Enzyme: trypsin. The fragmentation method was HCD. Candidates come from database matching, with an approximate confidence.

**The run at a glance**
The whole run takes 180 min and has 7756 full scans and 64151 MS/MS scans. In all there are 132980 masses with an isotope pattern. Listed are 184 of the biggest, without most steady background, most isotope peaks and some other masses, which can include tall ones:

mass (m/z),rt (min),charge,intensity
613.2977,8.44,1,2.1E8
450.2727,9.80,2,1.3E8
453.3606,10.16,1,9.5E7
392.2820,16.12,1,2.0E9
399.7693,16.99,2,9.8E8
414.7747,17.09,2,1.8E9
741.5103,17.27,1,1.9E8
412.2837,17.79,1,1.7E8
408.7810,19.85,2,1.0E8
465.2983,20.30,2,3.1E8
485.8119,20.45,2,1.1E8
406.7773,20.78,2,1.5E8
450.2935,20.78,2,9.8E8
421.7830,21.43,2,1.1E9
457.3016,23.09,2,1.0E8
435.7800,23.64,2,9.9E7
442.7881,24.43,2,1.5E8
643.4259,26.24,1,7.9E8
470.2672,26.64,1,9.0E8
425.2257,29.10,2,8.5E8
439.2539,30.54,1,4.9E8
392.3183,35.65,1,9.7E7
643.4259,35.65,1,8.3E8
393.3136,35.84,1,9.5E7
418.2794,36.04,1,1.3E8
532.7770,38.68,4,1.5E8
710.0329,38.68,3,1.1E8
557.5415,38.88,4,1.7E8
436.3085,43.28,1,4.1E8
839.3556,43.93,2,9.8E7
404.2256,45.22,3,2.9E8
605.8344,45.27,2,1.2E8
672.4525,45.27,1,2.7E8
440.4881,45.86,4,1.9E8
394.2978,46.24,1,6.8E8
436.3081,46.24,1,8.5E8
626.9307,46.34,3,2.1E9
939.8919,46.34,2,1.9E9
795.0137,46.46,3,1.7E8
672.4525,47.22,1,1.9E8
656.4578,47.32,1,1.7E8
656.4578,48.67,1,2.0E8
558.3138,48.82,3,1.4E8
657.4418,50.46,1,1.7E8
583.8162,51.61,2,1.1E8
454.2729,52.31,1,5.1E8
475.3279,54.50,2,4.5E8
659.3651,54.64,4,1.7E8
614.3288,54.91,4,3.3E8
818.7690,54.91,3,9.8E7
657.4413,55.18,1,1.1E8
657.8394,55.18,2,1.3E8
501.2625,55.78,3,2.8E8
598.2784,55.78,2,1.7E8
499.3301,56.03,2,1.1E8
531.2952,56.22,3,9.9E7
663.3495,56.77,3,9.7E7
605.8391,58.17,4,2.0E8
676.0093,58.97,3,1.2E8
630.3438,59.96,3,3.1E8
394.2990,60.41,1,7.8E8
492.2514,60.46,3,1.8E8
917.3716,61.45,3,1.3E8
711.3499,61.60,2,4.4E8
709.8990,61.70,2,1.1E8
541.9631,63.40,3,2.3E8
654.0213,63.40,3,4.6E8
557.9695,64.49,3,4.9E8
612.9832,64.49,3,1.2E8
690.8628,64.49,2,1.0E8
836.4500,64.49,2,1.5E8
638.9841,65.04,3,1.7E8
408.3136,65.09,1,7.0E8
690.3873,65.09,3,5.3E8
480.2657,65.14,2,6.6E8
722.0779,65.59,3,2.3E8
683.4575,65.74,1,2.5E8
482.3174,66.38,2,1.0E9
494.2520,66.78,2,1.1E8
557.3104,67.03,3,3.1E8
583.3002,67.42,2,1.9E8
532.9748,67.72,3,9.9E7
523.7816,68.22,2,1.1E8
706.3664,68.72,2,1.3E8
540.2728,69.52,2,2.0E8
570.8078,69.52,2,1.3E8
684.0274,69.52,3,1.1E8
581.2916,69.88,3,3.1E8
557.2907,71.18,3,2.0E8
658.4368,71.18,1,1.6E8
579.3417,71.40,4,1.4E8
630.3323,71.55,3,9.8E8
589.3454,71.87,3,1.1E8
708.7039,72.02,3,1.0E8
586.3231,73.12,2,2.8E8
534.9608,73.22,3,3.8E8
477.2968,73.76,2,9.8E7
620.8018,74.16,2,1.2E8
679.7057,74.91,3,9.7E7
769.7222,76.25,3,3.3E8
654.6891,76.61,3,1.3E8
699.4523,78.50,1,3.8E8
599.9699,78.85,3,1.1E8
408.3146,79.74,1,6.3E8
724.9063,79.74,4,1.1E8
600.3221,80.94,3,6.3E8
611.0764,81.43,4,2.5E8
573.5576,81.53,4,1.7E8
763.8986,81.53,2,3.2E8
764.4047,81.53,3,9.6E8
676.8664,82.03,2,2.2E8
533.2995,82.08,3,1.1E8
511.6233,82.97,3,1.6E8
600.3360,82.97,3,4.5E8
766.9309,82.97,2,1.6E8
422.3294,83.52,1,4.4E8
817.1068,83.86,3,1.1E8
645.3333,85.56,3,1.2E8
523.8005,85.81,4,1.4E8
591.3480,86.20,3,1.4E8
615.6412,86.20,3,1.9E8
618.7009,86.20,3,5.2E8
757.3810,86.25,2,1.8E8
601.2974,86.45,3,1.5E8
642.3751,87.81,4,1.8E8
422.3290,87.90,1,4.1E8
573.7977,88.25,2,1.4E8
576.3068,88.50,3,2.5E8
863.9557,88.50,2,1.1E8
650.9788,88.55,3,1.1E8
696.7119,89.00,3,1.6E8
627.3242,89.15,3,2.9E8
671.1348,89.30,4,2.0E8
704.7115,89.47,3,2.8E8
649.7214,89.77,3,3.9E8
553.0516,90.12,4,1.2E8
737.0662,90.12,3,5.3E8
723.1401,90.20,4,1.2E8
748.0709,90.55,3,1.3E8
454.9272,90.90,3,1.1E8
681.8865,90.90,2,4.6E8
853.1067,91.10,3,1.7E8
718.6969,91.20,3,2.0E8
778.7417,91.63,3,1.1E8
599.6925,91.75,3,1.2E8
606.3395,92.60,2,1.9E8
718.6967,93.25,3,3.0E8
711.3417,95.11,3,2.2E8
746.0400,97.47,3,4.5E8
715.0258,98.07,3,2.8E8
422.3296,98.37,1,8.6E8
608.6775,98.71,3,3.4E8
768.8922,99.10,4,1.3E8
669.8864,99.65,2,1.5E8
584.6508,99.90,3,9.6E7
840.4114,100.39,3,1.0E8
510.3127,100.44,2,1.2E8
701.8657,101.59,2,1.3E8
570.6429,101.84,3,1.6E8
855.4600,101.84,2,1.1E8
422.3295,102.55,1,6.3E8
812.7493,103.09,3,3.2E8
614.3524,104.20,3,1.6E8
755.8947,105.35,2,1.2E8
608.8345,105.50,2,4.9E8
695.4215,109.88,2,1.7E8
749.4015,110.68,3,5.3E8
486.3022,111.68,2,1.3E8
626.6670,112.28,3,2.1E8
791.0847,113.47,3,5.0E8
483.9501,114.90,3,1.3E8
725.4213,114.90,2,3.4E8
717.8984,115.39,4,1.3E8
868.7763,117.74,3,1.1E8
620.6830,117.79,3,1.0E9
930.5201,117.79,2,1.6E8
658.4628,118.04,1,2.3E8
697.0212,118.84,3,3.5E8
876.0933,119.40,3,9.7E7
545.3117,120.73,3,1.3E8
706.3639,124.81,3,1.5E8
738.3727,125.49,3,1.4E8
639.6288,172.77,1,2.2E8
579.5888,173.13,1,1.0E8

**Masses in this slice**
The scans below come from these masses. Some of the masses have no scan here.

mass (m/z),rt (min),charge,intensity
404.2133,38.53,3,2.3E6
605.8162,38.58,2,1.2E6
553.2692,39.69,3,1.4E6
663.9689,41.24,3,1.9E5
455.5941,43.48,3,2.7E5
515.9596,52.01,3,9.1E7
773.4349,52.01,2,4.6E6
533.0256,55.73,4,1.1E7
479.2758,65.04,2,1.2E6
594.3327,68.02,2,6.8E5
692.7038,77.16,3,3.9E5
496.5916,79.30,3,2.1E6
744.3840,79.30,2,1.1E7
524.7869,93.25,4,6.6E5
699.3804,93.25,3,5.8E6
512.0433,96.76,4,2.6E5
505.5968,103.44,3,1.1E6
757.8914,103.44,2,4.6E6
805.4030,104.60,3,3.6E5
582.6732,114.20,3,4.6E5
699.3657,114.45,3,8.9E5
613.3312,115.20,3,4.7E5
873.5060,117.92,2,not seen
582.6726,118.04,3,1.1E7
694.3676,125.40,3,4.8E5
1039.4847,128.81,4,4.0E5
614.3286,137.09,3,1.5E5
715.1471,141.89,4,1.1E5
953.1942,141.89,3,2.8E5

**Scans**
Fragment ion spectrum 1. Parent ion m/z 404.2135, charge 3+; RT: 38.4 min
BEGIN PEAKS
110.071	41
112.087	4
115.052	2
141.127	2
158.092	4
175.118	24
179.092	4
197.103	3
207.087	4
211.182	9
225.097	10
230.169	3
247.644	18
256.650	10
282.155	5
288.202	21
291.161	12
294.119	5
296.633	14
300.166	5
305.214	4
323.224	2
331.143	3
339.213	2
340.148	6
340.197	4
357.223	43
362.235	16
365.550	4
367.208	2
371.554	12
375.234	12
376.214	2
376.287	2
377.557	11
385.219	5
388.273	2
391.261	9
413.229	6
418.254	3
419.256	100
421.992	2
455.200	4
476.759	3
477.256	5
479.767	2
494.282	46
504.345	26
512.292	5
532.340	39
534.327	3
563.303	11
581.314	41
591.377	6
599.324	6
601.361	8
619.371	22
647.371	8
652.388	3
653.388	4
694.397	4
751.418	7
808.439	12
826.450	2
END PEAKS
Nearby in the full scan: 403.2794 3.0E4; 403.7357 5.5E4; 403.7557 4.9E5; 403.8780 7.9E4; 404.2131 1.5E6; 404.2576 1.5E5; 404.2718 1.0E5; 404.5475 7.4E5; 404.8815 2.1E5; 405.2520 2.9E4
Hits:
1. (+304.21)-GGLSHS(+79.97)LR	0.99
Labelled peaks: 110.071: Imm-H | 112.087: Imm-R-NH3 | 158.092: y1-NH3 | 175.118: y1 | 197.103: internal SH-CO | 207.087: internal SH-H2O | 225.097: internal SH | 247.644: y4-H3PO4++ | 288.202: y2 | 291.161: y5-H3PO4++ | 296.633: y4++ | 305.214: whole tag | 331.143: y5-H2O++ | 340.148: y5++ | 357.223: y3-H3PO4 | 362.235: b1 | 371.554: parent-H3PO4+++ | 376.214: y7-H3PO4++ | 391.261: a2 | 413.229: b6-H3PO4++ | 419.256: b2 | 455.200: y3 | 494.282: y4-H3PO4 | 504.345: a3 | 532.340: b3 | 581.314: y5-H3PO4 | 591.377: a4 | 601.361: b4-H2O | 619.371: b4 | 694.397: y6-H3PO4 | 751.418: y7-H3PO4

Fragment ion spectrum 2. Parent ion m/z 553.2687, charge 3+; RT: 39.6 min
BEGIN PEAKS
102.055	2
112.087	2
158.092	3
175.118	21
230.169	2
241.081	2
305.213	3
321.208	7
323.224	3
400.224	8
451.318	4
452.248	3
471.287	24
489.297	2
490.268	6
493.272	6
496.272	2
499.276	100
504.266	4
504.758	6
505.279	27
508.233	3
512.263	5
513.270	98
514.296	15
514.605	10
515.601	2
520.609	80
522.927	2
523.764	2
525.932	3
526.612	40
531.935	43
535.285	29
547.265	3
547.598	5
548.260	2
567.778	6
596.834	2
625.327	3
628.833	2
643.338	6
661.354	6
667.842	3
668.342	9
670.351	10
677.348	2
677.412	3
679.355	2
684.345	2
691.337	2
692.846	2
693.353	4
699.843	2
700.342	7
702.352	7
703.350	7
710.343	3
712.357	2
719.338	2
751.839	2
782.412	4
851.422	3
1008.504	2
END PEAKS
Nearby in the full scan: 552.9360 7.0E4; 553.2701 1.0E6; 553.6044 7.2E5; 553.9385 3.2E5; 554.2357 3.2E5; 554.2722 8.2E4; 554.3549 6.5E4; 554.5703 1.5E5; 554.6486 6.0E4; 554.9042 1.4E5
Hits:
1. (+304.21)-M(+15.99)T(+79.97)PEREPLER	0.99
Labelled peaks: 102.055: Imm-E | 112.087: Imm-R-NH3 | 158.092: y1-NH3 | 175.118: y1 | 305.213: whole tag | 400.224: y6++ | 452.248: b1 | 504.266: y8-H2O++ | 504.758: y8-NH3++ | 508.233: b5++ | 513.270: y8++ | 514.296: y4 | 520.609: parent-H3PO4+++ | 523.764: b6-H3PO4++ | 531.935: parent-CH4SO+++ | 535.285: b2-H3PO4 | 547.265: parent-H2O+++ | 547.598: parent-H2O+++ 13C | 625.327: y5-H2O | 628.833: b8-H3PO4++ | 643.338: y5 | 693.353: b9-H3PO4++ | 782.412: y6-NH3 | 1008.504: y8-NH3

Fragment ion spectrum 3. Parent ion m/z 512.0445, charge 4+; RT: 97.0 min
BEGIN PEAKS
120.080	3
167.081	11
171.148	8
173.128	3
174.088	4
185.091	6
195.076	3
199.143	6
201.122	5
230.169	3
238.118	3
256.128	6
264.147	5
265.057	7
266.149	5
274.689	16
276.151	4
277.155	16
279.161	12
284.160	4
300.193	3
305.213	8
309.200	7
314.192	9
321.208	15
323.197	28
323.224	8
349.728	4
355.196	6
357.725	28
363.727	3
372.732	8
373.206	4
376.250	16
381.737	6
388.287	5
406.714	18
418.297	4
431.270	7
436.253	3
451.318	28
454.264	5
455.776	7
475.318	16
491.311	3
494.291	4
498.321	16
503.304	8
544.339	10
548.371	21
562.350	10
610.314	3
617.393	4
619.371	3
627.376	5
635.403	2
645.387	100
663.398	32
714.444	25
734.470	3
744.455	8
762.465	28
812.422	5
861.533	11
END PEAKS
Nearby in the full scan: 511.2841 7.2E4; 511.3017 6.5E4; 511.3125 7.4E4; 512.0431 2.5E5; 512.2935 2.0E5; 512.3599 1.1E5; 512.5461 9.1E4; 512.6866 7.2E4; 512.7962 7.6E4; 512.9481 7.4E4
Hits:
1. (+304.21)-AVSTVVVTTAPS(+79.97)PK(+304.21)	0.99
Labelled peaks: 171.148: internal VV-CO | 173.128: internal TV-CO | 199.143: internal VV | 201.122: internal TV | 265.057: internal PS(+79.97) | 274.689: y2++ | 300.193: internal TVV | 305.213: whole tag | 309.200: y3-H3PO4++ | 357.725: y4-H3PO4++ | 373.206: internal VTTA | 376.250: b1 | 406.714: y4++ | 451.318: y1 | 475.318: b2 | 494.291: y7-H3PO4++ | 544.339: b3-H2O | 548.371: y2 | 562.350: b3 | 617.393: y3-H3PO4 | 635.403: a4 | 645.387: b4-H2O | 663.398: b4 | 714.444: y4-H3PO4 | 734.470: a5 | 744.455: b5-H2O | 762.465: b5 | 812.422: y4 | 861.533: b6

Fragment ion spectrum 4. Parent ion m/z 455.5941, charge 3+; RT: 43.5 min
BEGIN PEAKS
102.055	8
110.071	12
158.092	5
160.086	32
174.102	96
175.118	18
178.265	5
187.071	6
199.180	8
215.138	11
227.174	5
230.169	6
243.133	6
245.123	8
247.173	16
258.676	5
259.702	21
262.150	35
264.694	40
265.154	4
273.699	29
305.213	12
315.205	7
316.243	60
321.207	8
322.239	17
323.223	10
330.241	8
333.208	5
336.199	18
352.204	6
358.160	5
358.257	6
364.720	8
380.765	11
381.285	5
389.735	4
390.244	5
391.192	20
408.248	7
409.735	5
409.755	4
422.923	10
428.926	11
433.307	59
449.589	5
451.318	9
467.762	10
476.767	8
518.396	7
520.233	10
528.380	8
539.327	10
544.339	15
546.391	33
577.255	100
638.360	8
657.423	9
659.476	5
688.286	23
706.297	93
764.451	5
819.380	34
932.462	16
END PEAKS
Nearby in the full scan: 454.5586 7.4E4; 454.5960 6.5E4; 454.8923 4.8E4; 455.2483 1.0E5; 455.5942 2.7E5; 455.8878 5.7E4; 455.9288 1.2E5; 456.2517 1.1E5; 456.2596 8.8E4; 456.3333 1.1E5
Hits:
1. (+304.21)-KLLEGEESR	0.90
2. K(+304.21)LLEGEESR	0.10
The doubt is over which residue is modified.
Labelled peaks under the best match: 102.055: Imm-E | 158.092: y1-NH3 | 175.118: y1 | 187.071: internal EG | 199.180: internal LL-CO | 215.138: internal LE-CO | 227.174: internal LL | 243.133: internal LE | 245.123: y2-NH3 | 262.150: y2 | 264.694: b2-H2O++ | 273.699: b2++ | 305.213: whole tag | 330.241: b3++ | 391.192: y3 | 433.307: b1 | 449.589: parent-H2O+++ | 518.396: a2 | 520.233: y4 | 528.380: b2-H2O | 546.391: b2 | 577.255: y5 | 659.476: b3 | 688.286: y6-H2O | 706.297: y6 | 819.380: y7 | 932.462: y8

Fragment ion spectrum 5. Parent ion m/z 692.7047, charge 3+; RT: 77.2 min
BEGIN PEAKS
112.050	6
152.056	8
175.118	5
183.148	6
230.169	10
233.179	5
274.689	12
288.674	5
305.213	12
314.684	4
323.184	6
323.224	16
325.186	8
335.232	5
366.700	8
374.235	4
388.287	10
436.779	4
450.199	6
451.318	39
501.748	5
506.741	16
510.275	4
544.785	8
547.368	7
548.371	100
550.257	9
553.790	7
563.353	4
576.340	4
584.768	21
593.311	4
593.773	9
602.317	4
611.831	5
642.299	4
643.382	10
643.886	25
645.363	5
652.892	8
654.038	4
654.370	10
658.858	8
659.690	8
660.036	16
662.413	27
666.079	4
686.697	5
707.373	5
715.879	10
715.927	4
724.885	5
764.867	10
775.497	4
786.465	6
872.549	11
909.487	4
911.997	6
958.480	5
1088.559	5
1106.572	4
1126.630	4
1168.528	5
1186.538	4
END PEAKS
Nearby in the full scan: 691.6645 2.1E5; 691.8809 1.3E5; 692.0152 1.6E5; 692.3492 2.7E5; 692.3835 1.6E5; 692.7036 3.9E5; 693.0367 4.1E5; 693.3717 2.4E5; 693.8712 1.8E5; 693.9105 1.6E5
Hits:
1. (+304.21)-RDS(+79.97)SSLSSPLNPK(+304.21)	0.90
2. (+304.21)-RDSS(+79.97)SLSSPLNPK(+304.21)	0.10
The doubt is over which residue is modified.
Labelled peaks under the best match: 274.689: y2++ | 288.674: b2++ | 305.213: whole tag | 323.184: b3-H3PO4++ | 325.186: internal PLN | 366.700: b4-H3PO4++ | 436.779: y5++ | 450.199: b5-H2O++ | 451.318: y1 | 506.741: b6-H2O++ | 510.275: b7-H3PO4++ | 548.371: y2 | 550.257: b7-H2O++ | 553.790: b8-H3PO4++ | 576.340: b2 | 593.773: b8-H2O++ | 602.317: b9-H3PO4++ | 642.299: b9-H2O++ | 645.363: b3-H3PO4 | 658.858: b10-H3PO4++ | 660.036: parent-H3PO4+++ | 662.413: y3 | 686.697: parent-H2O+++ | 715.879: b11-H3PO4++ | 764.867: b11++ | 775.497: y4 | 872.549: y5 | 1106.572: b8-H3PO4 | 1186.538: b8-H2O

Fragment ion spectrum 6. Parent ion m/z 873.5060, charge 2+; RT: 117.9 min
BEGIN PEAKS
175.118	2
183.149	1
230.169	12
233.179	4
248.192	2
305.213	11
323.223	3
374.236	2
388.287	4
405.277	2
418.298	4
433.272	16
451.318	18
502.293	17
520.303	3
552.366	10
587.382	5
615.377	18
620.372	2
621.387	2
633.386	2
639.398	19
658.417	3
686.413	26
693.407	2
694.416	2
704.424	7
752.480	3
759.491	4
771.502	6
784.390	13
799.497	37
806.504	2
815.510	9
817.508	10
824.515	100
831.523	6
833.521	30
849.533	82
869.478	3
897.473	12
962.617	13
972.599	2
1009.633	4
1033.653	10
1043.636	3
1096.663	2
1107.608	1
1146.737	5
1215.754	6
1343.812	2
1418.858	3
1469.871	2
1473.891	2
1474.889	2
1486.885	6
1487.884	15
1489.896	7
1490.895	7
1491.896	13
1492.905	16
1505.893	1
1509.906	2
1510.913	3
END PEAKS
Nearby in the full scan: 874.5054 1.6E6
Hits:
1. (+304.21)-QS(+79.97)LALPLSTK(+304.21)	0.99
Labelled peaks: 305.213: whole tag | 405.277: a1 | 433.272: b1 | 451.318: y1 | 502.293: b2-H3PO4 | 552.366: y2 | 615.377: b3-H3PO4 | 621.387: y3-H2O | 639.398: y3 | 686.413: b4-H3PO4 | 752.480: y4 | 784.390: b4 | 799.497: b5-H3PO4 | 824.515: parent-H3PO4++ | 831.523: y5-H2O | 849.533: y5 | 869.478: a5 | 897.473: b5 | 962.617: y6 | 1009.633: b7-H3PO4 | 1033.653: y7 | 1096.663: b8-H3PO4 | 1107.608: b7 | 1146.737: y8 | 1215.754: y9-H3PO4

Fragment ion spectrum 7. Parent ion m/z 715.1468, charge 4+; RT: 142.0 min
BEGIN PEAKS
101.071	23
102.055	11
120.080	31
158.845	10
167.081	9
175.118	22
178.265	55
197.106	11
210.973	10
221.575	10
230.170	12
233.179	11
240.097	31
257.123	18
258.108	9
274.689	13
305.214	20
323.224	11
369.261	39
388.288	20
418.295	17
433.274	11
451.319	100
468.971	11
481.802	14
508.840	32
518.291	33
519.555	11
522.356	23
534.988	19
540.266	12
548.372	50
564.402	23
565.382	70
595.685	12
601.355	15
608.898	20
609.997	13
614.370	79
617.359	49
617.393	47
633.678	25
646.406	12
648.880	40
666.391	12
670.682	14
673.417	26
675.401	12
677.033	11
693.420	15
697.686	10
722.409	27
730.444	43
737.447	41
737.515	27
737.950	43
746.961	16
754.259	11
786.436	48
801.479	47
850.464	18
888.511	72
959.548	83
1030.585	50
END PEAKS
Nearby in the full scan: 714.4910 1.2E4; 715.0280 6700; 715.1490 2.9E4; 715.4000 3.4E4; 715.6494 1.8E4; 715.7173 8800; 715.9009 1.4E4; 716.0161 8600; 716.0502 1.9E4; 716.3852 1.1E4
Hits:
1. (+304.21)-K(+304.21)PS(+79.97)LLSEQQQAASALVETIR	0.95
Labelled peaks: 101.071: Imm-Q | 102.055: Imm-E | 175.118: y1 | 240.097: internal EQ-H2O | 257.123: internal QQ | 258.108: internal EQ | 305.214: whole tag | 369.261: b1++ | 508.840: b4-H3PO4++ | 518.291: y4 | 565.382: b5-H3PO4++ | 608.898: b6-H3PO4++ | 614.370: b5++ | 617.359: y5 | 648.880: b6-H2O++ | 673.417: b7-H3PO4++ | 722.409: b7++ | 730.444: y6 | 737.447: b8-H3PO4++ | 737.515: b1 | 737.950: b8-H3PO4++ 13C | 786.436: b8++ | 801.479: y7 | 850.464: b9++ | 888.511: y8 | 959.548: y9 | 1030.585: y10

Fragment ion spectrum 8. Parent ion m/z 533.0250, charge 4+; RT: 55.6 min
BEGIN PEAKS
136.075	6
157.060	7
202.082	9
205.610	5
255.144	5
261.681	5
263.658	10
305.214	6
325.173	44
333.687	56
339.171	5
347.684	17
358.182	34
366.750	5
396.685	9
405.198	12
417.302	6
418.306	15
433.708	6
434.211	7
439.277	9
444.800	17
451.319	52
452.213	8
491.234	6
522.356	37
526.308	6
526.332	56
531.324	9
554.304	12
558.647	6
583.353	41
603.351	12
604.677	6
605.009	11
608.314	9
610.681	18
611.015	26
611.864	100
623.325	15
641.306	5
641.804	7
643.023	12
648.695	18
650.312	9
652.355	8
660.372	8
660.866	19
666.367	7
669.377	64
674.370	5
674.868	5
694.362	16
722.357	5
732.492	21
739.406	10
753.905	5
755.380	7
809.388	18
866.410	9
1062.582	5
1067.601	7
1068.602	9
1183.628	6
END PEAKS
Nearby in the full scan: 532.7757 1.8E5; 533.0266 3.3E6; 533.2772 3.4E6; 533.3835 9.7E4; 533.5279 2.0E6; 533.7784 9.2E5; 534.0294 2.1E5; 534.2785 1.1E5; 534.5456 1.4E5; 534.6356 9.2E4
Hits:
1. (+304.21)-M(+15.99)ADRGGPAEAPSPRGSPR	0.25
2. (+304.21)-IGSGVERMGAGMGFGLER with an M+1 precursor	0.25
3. something unlisted	0.50
The fragments do not clearly separate these candidates.
Labelled peaks under the best match: 255.144: y2-NH3 | 305.214: whole tag | 652.355: y6-NH3 | 669.377: y6 | 722.357: b12-NH3++

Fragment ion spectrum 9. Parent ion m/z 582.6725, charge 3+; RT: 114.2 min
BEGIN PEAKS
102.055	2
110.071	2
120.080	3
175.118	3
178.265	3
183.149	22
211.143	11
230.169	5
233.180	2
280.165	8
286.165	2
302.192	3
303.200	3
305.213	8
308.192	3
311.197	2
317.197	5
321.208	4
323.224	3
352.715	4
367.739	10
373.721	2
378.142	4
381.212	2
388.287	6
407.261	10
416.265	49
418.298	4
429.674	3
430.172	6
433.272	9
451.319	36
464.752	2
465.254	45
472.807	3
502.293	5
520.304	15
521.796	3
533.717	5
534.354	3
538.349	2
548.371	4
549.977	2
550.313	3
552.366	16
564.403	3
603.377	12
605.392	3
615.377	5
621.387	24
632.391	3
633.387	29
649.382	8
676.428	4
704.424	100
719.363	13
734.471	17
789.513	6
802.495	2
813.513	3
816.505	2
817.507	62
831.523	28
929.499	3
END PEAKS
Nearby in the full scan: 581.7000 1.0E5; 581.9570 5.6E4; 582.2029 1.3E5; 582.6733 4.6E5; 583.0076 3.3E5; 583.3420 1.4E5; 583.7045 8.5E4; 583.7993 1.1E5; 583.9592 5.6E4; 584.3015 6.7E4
The same neutral mass as scan 6, at another charge, but 4 min earlier. A modification may sit on another residue here, which would move the fragments between the two sites. Shared peaks include that scan's b1, y1 and y2.
Hits:
1. (+304.21)-QSLALPLS(+79.97)TK(+304.21)	0.98
Labelled peaks: 183.149: internal LP-CO | 211.143: internal LP | 305.213: whole tag | 311.197: y3-H3PO4++ | 367.739: y4-H3PO4++ | 378.142: internal PLS(+79.97) | 416.265: y5-H3PO4++ | 433.272: b1 | 451.319: y1 | 465.254: y5++ | 472.807: y6-H3PO4++ | 502.293: b2-H2O | 520.304: b2 | 521.796: y6++ | 534.354: y2-H2O | 552.366: y2 | 605.392: a3 | 615.377: b3-H2O | 621.387: y3-H3PO4 | 633.387: b3 | 676.428: a4 | 704.424: b4 | 719.363: y3 | 734.471: y4-H3PO4 | 789.513: a5 | 817.507: b5 | 831.523: y5-H3PO4 | 929.499: y5

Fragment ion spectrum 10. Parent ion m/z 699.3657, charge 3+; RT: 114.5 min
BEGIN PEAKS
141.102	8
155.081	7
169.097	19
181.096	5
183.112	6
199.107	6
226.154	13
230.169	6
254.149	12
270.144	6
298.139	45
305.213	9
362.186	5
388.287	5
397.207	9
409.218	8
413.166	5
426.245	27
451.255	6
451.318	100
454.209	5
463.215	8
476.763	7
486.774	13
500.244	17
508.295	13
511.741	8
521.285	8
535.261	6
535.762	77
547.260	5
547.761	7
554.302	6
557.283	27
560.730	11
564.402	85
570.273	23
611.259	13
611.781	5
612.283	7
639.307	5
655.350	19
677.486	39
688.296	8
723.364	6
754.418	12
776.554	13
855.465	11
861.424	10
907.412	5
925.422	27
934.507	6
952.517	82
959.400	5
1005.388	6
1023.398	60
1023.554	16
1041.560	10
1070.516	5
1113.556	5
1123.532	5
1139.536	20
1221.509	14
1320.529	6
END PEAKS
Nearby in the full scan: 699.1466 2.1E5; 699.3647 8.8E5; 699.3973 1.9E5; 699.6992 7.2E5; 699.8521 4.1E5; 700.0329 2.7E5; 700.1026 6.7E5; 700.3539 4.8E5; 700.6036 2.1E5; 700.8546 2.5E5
Hits:
1. (+304.21)-T(+79.97)M(+15.99)STSDPAEVLIK(+304.21)	0.45
2. (+304.21)-TM(+15.99)S(+79.97)TSDPAEVLIK(+304.21)	0.40
3. (+304.21)-TM(+15.99)ST(+79.97)SDPAEVLIK(+304.21)	0.10
The doubt is over which residue is modified.
Labelled peaks under the best match: 298.139: internal PAE | 305.213: whole tag | 397.207: internal PAEV | 413.166: internal DPAE | 451.318: y1 | 564.402: y2 | 677.486: y3 | 723.364: b4-H3PO4 | 776.554: y4 | 925.422: b6-H3PO4 | 959.400: b6-CH4SO | 1005.388: b6-H2O | 1023.398: b6 | 1320.529: b9

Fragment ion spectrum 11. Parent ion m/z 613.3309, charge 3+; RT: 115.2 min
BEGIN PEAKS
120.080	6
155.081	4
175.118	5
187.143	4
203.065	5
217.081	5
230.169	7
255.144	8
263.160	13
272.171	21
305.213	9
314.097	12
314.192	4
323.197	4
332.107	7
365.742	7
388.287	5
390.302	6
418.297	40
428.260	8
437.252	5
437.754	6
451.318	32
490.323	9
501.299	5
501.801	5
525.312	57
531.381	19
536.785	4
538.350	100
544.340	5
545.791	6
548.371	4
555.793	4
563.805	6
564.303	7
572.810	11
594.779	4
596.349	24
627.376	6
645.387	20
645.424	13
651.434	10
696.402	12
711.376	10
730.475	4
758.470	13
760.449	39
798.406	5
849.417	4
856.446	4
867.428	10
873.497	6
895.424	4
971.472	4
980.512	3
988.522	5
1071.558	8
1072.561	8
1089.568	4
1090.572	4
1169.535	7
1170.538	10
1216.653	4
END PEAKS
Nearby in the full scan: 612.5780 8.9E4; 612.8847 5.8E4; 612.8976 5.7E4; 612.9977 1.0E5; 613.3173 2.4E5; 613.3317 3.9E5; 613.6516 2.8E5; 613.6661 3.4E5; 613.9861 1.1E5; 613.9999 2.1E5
Hits:
1. (+304.21)-IGS(+79.97)TIDDTISK(+304.21)	0.85
2. (+304.21)-IGST(+79.97)IDDTISK(+304.21)	0.15
The doubt is over which residue is modified.
Labelled peaks under the best match: 305.213: whole tag | 314.097: internal DDT-H2O | 332.107: internal DDT | 390.302: a1 | 418.297: b1 | 451.318: y1 | 538.350: y2 | 544.340: b3-H3PO4 | 645.387: b4-H3PO4 | 651.434: y3 | 758.470: b5-H3PO4 | 856.446: b5 | 873.497: b6-H3PO4 | 971.472: b6 | 988.522: b7-H3PO4 | 1089.568: b8-H3PO4 | 1090.572: b8-H3PO4 13C | 1169.535: b8-H2O | 1170.538: b8-H2O 13C

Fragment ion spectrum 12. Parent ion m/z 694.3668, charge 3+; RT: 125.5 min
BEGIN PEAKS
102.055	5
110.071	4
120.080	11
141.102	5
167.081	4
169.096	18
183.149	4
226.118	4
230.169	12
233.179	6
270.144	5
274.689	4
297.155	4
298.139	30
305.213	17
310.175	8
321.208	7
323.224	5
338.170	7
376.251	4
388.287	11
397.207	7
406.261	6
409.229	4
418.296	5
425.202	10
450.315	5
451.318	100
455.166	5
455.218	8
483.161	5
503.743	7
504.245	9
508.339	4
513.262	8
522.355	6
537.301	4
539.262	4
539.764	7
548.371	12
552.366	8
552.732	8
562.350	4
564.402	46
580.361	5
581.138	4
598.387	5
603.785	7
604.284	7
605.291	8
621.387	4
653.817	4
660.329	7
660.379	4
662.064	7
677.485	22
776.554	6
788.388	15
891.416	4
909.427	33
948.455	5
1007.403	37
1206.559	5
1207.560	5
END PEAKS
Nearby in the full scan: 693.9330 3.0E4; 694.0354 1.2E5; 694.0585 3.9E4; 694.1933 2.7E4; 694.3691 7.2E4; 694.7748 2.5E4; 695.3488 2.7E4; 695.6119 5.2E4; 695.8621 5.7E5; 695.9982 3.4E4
Hits:
1. (+304.21)-TMSTS(+79.97)DPAEVLIK(+304.21) with an M+1 precursor	0.40
2. (+304.21)-TMS(+79.97)TSDPAEVLIK(+304.21) with an M+1 precursor	0.35
3. (+304.21)-TMST(+79.97)SDPAEVLIK(+304.21) with an M+1 precursor	0.20
The doubt is over which residue is modified.
Labelled peaks under the best match: 102.055: Imm-E | 141.102: internal PA-CO | 169.096: internal PA | 298.139: internal PAE | 305.213: whole tag | 397.207: internal PAEV | 406.261: b1 | 451.318: y1 | 537.301: b2 | 564.402: y2 | 677.485: y3 | 776.554: y4 | 909.427: b6-H3PO4 | 1007.403: b6 | 1206.559: b9-H3PO4 | 1207.560: b9-H3PO4 13C

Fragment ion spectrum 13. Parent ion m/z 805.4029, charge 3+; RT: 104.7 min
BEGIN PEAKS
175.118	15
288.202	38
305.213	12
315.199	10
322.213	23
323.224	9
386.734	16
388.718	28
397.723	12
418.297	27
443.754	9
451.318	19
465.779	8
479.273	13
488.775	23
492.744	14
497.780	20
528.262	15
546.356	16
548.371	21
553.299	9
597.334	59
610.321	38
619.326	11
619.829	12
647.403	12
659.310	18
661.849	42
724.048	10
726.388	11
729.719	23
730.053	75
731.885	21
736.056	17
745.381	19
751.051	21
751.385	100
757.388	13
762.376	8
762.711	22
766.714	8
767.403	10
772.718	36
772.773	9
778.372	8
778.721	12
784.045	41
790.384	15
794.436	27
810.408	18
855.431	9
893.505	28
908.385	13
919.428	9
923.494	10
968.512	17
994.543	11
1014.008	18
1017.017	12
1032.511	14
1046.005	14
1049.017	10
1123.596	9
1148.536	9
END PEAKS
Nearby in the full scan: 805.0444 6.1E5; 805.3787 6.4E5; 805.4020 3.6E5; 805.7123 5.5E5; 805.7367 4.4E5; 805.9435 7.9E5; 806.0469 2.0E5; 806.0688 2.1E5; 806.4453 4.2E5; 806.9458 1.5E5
Hits:
1. (+304.21)-IQTM(+15.99)VTEQAALGSS(+79.97)PPDLR	0.85
2. (+304.21)-IQTM(+15.99)VTEQAALGS(+79.97)SPPDLR	0.10
The doubt is over which residue is modified.
Labelled peaks under the best match: 175.118: y1 | 288.202: y2 | 305.213: whole tag | 418.297: b1 | 546.356: b2 | 597.334: y5 | 647.403: b3 | 794.436: b4 | 810.408: y8-H3PO4 | 893.505: b5 | 908.385: y8 | 923.494: y9-H3PO4 | 1123.596: b7

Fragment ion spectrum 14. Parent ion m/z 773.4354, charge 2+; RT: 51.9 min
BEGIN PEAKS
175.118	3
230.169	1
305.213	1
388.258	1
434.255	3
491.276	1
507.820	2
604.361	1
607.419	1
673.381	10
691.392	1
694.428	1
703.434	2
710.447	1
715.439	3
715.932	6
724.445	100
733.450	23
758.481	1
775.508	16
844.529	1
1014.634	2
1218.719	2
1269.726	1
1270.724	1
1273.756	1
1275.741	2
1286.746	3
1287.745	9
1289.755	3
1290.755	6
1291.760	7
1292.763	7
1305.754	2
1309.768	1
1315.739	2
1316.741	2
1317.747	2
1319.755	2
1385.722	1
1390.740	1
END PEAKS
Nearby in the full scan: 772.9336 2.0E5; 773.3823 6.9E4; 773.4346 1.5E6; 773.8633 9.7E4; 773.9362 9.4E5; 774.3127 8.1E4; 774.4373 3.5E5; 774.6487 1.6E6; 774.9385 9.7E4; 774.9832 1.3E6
Hits:
1. (+304.21)-EGLS(+79.97)PAK(+304.21)R	0.99
Labelled peaks: 175.118: y1 | 305.213: whole tag | 388.258: y4++ | 434.255: b1 | 491.276: b2 | 507.820: y7-H3PO4++ | 604.361: b3 | 607.419: y2 | 673.381: b4-H3PO4 | 724.445: parent-H3PO4++ | 758.481: y4-NH3 | 775.508: y4 | 844.529: y5-H3PO4 | 1014.634: y7-H3PO4

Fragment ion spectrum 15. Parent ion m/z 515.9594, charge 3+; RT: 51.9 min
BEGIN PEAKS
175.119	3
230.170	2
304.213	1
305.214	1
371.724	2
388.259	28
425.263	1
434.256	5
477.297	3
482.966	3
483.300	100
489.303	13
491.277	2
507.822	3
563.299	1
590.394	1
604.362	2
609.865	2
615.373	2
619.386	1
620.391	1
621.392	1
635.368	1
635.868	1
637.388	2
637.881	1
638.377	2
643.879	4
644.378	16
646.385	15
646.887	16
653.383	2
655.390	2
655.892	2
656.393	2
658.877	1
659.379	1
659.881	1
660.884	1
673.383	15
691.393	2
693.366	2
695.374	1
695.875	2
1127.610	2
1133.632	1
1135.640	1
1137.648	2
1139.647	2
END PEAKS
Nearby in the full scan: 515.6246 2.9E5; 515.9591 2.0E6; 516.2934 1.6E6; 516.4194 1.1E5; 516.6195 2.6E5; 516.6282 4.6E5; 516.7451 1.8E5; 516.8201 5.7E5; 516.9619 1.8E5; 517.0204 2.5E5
The same neutral mass as scan 14, in a different charge state and at about the same time. Recurring here: that scan's b1, b2, b3, y1 and y4++.
Hits:
1. (+304.21)-EGLS(+79.97)PAK(+304.21)R	0.98
Labelled peaks: 175.119: y1 | 304.213: y2++ | 305.214: whole tag | 388.259: y4++ | 434.256: b1 | 483.300: parent-H3PO4+++ | 491.277: b2 | 507.822: y7-H3PO4++ | 590.394: y2-NH3 | 604.362: b3 | 637.388: b7-H3PO4++ | 673.383: b4-H3PO4

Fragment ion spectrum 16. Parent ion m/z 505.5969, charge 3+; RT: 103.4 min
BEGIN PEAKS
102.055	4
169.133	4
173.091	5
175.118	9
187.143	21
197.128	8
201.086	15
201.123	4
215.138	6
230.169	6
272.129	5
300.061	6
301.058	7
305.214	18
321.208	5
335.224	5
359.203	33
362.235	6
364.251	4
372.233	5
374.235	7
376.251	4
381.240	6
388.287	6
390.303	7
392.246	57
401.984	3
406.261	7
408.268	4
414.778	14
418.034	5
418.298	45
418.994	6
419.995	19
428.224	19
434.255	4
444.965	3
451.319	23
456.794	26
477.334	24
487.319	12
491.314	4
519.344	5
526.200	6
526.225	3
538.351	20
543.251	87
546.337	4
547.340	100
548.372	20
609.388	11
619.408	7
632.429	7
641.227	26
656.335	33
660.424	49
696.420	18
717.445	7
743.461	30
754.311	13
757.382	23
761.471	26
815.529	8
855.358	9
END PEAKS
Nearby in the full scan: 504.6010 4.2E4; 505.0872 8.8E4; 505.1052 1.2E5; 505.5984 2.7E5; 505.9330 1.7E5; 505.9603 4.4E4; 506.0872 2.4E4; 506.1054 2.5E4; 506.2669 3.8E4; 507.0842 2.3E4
Hits:
1. (+304.21)-LELTIDS(+79.97)PSR	0.98
Labelled peaks: 102.055: Imm-E | 175.118: y1 | 187.143: internal LT-CO | 197.128: internal LT-H2O | 215.138: internal LT | 272.129: y5-H3PO4++ | 305.214: whole tag | 359.203: y3 | 390.303: a1 | 418.298: b1 | 428.224: y4-H3PO4 | 519.344: a2 | 526.200: y4 | 543.251: y5-H3PO4 | 547.340: b2 | 632.429: a3 | 641.227: y5 | 656.335: y6-H3PO4 | 660.424: b3 | 743.461: b4-H2O | 754.311: y6 | 757.382: y7-H3PO4 | 761.471: b4 | 855.358: y7

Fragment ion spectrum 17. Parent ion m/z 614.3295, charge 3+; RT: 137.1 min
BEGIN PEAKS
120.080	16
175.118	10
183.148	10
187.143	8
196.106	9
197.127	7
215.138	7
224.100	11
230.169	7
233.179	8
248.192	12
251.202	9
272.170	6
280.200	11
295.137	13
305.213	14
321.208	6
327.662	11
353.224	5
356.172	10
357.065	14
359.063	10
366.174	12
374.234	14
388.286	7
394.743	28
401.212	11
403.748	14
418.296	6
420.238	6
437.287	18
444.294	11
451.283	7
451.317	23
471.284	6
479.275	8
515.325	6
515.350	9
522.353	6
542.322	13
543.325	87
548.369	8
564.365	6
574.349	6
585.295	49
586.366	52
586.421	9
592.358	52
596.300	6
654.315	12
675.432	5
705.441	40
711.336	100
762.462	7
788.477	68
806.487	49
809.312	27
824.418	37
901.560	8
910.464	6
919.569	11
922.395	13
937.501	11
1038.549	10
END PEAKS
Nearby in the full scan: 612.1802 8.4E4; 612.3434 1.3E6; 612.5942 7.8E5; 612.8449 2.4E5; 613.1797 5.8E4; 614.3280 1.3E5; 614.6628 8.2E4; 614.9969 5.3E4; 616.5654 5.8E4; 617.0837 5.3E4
Hits:
1. (+304.21)-SSLLTILGS(+79.97)PSPER	0.98
Labelled peaks: 175.118: y1 | 187.143: internal LT-CO | 197.127: internal LT-H2O | 215.138: internal LT | 305.213: whole tag | 327.662: y6-H3PO4++ | 356.172: y7-H3PO4++ | 401.212: y3 | 451.283: a2 | 479.275: b2 | 564.365: a3 | 574.349: b3-H2O | 585.295: y5 | 592.358: b3 | 654.315: y6-H3PO4 | 705.441: b4 | 711.336: y7-H3PO4 | 788.477: b5-H2O | 806.487: b5 | 809.312: y7 | 824.418: y8-H3PO4 | 901.560: b6-H2O | 919.569: b6 | 922.395: y8 | 937.501: y9-H3PO4 | 1038.549: y10-H3PO4

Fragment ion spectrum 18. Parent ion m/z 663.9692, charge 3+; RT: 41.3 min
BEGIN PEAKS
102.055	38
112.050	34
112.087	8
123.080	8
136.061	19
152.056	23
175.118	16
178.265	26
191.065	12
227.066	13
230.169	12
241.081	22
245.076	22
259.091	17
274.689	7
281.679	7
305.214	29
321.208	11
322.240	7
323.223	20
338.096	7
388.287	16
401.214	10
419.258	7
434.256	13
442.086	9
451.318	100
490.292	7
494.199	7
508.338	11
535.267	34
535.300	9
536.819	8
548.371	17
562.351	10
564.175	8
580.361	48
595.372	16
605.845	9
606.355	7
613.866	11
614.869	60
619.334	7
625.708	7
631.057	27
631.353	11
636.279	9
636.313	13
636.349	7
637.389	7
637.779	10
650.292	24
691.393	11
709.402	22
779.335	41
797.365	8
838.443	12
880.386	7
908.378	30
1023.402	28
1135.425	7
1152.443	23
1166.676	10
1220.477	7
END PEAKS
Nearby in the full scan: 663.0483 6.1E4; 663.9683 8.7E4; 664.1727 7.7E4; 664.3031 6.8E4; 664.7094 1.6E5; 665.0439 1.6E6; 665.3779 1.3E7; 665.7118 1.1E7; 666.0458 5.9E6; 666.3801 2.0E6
Hits:
1. (+304.21)-DDDEEDEEEEK(+304.21)	0.99
Labelled peaks: 102.055: Imm-E | 281.679: y2-H2O++ | 305.214: whole tag | 451.318: y1 | 535.267: b2 | 562.351: y2-H2O | 580.361: y2 | 650.292: b3 | 691.393: y3-H2O | 709.402: y3 | 779.335: b4 | 838.443: y4 | 880.386: a5 | 908.378: b5 | 1023.402: b6 | 1152.443: b7

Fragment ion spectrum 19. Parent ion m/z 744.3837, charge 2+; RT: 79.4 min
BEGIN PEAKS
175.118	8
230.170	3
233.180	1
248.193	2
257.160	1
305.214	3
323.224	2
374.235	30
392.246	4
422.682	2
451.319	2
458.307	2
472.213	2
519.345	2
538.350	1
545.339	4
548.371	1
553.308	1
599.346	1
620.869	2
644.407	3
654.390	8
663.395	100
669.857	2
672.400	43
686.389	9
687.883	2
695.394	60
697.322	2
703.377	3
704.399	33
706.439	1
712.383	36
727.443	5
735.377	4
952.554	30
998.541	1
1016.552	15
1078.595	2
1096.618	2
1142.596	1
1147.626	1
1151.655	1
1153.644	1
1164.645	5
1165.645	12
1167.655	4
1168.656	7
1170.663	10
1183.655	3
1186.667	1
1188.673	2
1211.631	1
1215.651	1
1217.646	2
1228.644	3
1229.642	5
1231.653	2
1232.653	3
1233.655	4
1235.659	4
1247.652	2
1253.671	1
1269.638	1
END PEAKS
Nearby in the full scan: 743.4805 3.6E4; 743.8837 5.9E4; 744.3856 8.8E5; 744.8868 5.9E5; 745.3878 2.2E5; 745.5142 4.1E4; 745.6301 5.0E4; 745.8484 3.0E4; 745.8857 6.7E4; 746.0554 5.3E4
Hits:
1. (+304.21)-S(+79.97)PQM(+15.99)VSAIVR	0.90
Labelled peaks: 175.118: y1 | 257.160: y2-NH3 | 305.214: whole tag | 458.307: y4 | 472.213: b1 | 545.339: y5 | 599.346: b3-H3PO4 | 644.407: y6 | 695.394: parent-H3PO4++ | 697.322: b3 | 712.383: parent-CH4SO++ | 727.443: y7-CH4SO | 735.377: parent-H2O++ | 952.554: y9-CH4SO | 998.541: y9-H2O | 1016.552: y9

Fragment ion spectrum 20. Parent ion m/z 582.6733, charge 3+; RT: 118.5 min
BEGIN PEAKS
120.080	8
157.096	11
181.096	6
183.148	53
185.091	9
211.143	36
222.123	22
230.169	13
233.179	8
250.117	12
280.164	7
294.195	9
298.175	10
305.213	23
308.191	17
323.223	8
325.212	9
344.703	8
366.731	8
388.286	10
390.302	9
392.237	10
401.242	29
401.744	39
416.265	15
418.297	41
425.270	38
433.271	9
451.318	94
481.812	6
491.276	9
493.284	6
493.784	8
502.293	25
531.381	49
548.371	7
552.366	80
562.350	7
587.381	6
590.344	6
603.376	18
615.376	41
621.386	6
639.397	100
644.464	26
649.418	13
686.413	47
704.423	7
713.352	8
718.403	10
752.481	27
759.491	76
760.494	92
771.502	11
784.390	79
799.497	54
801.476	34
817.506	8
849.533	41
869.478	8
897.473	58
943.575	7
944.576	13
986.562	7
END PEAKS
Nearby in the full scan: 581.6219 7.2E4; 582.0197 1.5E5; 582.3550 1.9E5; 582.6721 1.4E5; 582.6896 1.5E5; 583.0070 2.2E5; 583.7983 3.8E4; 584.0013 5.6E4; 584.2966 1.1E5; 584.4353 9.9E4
The same neutral mass as scan 6, in a different charge state. The peaks in common include that scan's b1, b4, b5, y1, y2, y3, y4 and y5.
Hits:
1. (+304.21)-QS(+79.97)LALPLSTK(+304.21)	0.99
Labelled peaks: 183.148: internal LP-CO | 211.143: internal LP | 280.164: internal PLS-H2O | 298.175: internal PLS | 305.213: whole tag | 416.265: y5-H2O++ | 425.270: y5++ | 433.271: b1 | 451.318: y1 | 481.812: y6++ | 502.293: b2-H3PO4 | 552.366: y2 | 615.376: b3-H3PO4 | 621.386: y3-H2O | 639.397: y3 | 686.413: b4-H3PO4 | 713.352: b3 | 752.481: y4 | 784.390: b4 | 799.497: b5-H3PO4 | 849.533: y5 | 869.478: a5 | 897.473: b5

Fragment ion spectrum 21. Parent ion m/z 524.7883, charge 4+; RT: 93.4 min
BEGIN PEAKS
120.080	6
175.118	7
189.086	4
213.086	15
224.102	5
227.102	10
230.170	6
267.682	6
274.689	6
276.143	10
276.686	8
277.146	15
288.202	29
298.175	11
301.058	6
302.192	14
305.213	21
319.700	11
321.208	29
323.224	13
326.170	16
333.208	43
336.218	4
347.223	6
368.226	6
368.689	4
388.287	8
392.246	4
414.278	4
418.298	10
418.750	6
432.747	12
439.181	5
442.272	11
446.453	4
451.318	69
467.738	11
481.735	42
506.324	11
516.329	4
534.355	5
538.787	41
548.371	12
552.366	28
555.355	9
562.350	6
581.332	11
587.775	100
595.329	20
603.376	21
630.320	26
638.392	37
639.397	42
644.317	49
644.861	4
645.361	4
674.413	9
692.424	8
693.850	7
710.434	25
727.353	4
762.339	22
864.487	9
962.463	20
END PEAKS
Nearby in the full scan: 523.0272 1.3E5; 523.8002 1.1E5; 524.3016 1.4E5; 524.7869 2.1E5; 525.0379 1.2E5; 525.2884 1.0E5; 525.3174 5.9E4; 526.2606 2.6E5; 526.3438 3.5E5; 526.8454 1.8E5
Hits:
1. (+304.21)-HLT(+79.97)PEPDIVASTK(+304.21)	0.99
Labelled peaks: 189.086: internal ST | 213.086: internal PD | 227.102: internal PE | 267.682: y2-H2O++ | 276.686: y2++ | 305.213: whole tag | 319.700: b3-H3PO4++ | 326.170: internal PDI | 368.226: b4-H3PO4++ | 368.689: b3++ | 414.278: a1 | 432.747: b5-H3PO4++ | 439.181: internal PEPD | 442.272: b1 | 451.318: y1 | 481.735: b5++ | 534.355: y2-H2O | 538.787: b7-H3PO4++ | 552.366: y2 | 555.355: b2 | 587.775: b7++ | 595.329: b8-H3PO4++ | 638.392: b3-H3PO4 | 639.397: y3 | 644.317: b8++ | 644.861: b9-H3PO4++ | 645.361: b9-H3PO4++ 13C | 692.424: y4-H2O | 693.850: b9++ | 710.434: y4 | 864.487: b5-H3PO4 | 962.463: b5

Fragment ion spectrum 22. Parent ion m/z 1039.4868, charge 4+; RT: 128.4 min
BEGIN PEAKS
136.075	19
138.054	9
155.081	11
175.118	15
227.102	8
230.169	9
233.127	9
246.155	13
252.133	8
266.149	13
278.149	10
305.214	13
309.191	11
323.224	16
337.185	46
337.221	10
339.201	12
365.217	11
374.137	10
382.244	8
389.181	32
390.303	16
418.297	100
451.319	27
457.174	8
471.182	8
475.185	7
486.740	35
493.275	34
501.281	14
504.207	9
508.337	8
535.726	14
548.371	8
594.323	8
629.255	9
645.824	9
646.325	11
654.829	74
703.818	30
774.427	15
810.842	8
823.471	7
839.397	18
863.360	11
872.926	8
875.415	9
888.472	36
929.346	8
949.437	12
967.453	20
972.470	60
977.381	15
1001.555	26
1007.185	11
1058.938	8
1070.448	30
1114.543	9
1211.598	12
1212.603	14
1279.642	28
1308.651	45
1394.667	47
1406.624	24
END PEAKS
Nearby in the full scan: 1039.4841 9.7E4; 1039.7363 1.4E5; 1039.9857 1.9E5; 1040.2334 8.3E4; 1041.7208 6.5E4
Hits:
1. (+304.21)-LPGSDNLYDDPYQPEM(+15.99)TPGPLQPPAAPPTSTSSS(+79.97)AR	0.25
2. (+304.21)-LPGSDNLYDDPYQPEM(+15.99)TPGPLQPPAAPPTS(+79.97)TSSSAR	0.15
3. (+304.21)-LPGSDNLYDDPYQPEM(+15.99)TPGPLQPPAAPPTSTS(+79.97)SSAR	0.15
4. (+304.21)-LPGSDNLYDDPYQPEM(+15.99)TPGPLQPPAAPPTSTSS(+79.97)SAR	0.15
5. something unlisted	0.30
The doubt is over which residue is modified.
Labelled peaks under the best match: 136.075: Imm-Y | 155.081: internal PG | 175.118: y1 | 227.102: internal PE | 246.155: y2 | 252.133: internal PGP | 266.149: internal PPA | 305.214: whole tag | 337.185: internal PPAA | 339.201: internal PLQ | 365.217: internal PGPL | 374.137: internal PEM(+15.99) | 389.181: internal PYQ | 390.303: a1 | 418.297: b1 | 471.182: internal PGSDN | 475.185: internal PEM(+15.99)T | 486.740: y10-H3PO4++ | 493.275: internal PGPLQ | 504.207: internal DPYQ | 535.726: y10++ | 629.255: internal PEM(+15.99)TPG | 654.829: y14-H3PO4++ | 703.818: y14++ | 774.427: b5 | 875.415: y9-H3PO4 | 888.472: b6 | 972.470: y10-H3PO4 | 1001.555: b7 | 1070.448: y10 | 1114.543: y12-H3PO4 | 1211.598: y13-H3PO4 | 1212.603: y13-H3PO4 13C | 1279.642: b9 | 1308.651: y14-H3PO4 | 1394.667: b10 | 1406.624: y14

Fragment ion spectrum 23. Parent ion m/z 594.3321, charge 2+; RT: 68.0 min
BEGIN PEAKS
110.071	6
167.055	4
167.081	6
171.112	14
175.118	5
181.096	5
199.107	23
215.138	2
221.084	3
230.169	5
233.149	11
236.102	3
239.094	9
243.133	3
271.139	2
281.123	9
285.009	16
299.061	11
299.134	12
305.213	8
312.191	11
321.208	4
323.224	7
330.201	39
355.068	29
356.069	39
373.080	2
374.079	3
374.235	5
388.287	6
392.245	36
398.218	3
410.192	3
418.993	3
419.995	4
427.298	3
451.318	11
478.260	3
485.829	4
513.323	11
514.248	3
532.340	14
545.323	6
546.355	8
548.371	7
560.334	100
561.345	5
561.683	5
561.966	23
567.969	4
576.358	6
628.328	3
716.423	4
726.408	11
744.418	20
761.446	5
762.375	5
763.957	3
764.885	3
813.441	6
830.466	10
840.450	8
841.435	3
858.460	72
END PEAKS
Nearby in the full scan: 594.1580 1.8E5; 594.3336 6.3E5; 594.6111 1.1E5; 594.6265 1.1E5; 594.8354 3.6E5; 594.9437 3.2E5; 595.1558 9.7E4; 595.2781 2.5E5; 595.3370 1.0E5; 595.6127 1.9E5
Hits:
1. (+304.21)-SPAPSNPTL	0.99
Labelled peaks: 171.112: internal PT-CO | 181.096: internal PT-H2O | 199.107: internal PT | 215.138: y2-H2O | 233.149: y2 | 281.123: internal PSN-H2O | 299.134: internal PSN | 305.213: whole tag | 312.191: y3-H2O | 330.201: y3 | 392.245: b1 | 514.248: y5-NH3 | 532.340: a3 | 560.334: b3 | 628.328: y6 | 716.423: a5 | 726.408: b5-H2O | 744.418: b5 | 830.466: a6 | 840.450: b6-H2O | 841.435: b6-NH3 | 858.460: b6

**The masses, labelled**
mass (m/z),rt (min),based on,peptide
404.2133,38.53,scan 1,(+304.21)-GGLSHS(+79.97)LR
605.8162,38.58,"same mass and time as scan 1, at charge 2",(+304.21)-GGLSHS(+79.97)LR
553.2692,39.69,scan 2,(+304.21)-M(+15.99)T(+79.97)PEREPLER
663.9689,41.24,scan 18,(+304.21)-DDDEEDEEEEK(+304.21)
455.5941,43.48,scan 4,(+304.21)-KLLEGEESR (site uncertain)
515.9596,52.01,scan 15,(+304.21)-EGLS(+79.97)PAK(+304.21)R
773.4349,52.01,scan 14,(+304.21)-EGLS(+79.97)PAK(+304.21)R
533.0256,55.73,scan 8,(+304.21)-M(+15.99)ADRGGPAEAPSPRGSPR (only a guess)
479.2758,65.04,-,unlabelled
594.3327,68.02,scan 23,(+304.21)-SPAPSNPTL
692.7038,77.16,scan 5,(+304.21)-RDS(+79.97)SSLSSPLNPK(+304.21) (site uncertain)
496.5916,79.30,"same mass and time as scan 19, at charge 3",(+304.21)-S(+79.97)PQM(+15.99)VSAIVR
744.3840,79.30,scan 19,(+304.21)-S(+79.97)PQM(+15.99)VSAIVR
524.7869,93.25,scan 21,(+304.21)-HLT(+79.97)PEPDIVASTK(+304.21)
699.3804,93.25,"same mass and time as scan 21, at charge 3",(+304.21)-HLT(+79.97)PEPDIVASTK(+304.21)
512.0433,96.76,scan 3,(+304.21)-AVSTVVVTTAPS(+79.97)PK(+304.21)
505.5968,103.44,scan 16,(+304.21)-LELTIDS(+79.97)PSR
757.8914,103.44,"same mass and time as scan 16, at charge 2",(+304.21)-LELTIDS(+79.97)PSR
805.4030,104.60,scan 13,(+304.21)-IQTM(+15.99)VTEQAALGSS(+79.97)PPDLR (site uncertain)
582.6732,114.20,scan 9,(+304.21)-QSLALPLS(+79.97)TK(+304.21)
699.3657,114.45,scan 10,(+304.21)-T(+79.97)M(+15.99)STSDPAEVLIK(+304.21) (site uncertain)
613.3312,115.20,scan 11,(+304.21)-IGS(+79.97)TIDDTISK(+304.21) (site uncertain)
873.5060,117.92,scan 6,(+304.21)-QS(+79.97)LALPLSTK(+304.21)
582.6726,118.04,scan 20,(+304.21)-QS(+79.97)LALPLSTK(+304.21)
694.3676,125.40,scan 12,(+304.21)-TMSTS(+79.97)DPAEVLIK(+304.21) with an M+1 precursor (site uncertain)
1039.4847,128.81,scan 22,(+304.21)-LPGSDNLYDDPYQPEM(+15.99)TPGPLQPPAAPPTSTSSS(+79.97)AR (only a guess)
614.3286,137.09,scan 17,(+304.21)-SSLLTILGS(+79.97)PSPER
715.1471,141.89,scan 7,(+304.21)-K(+304.21)PS(+79.97)LLSEQQQAASALVETIR
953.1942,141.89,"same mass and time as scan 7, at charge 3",(+304.21)-K(+304.21)PS(+79.97)LLSEQQQAASALVETIR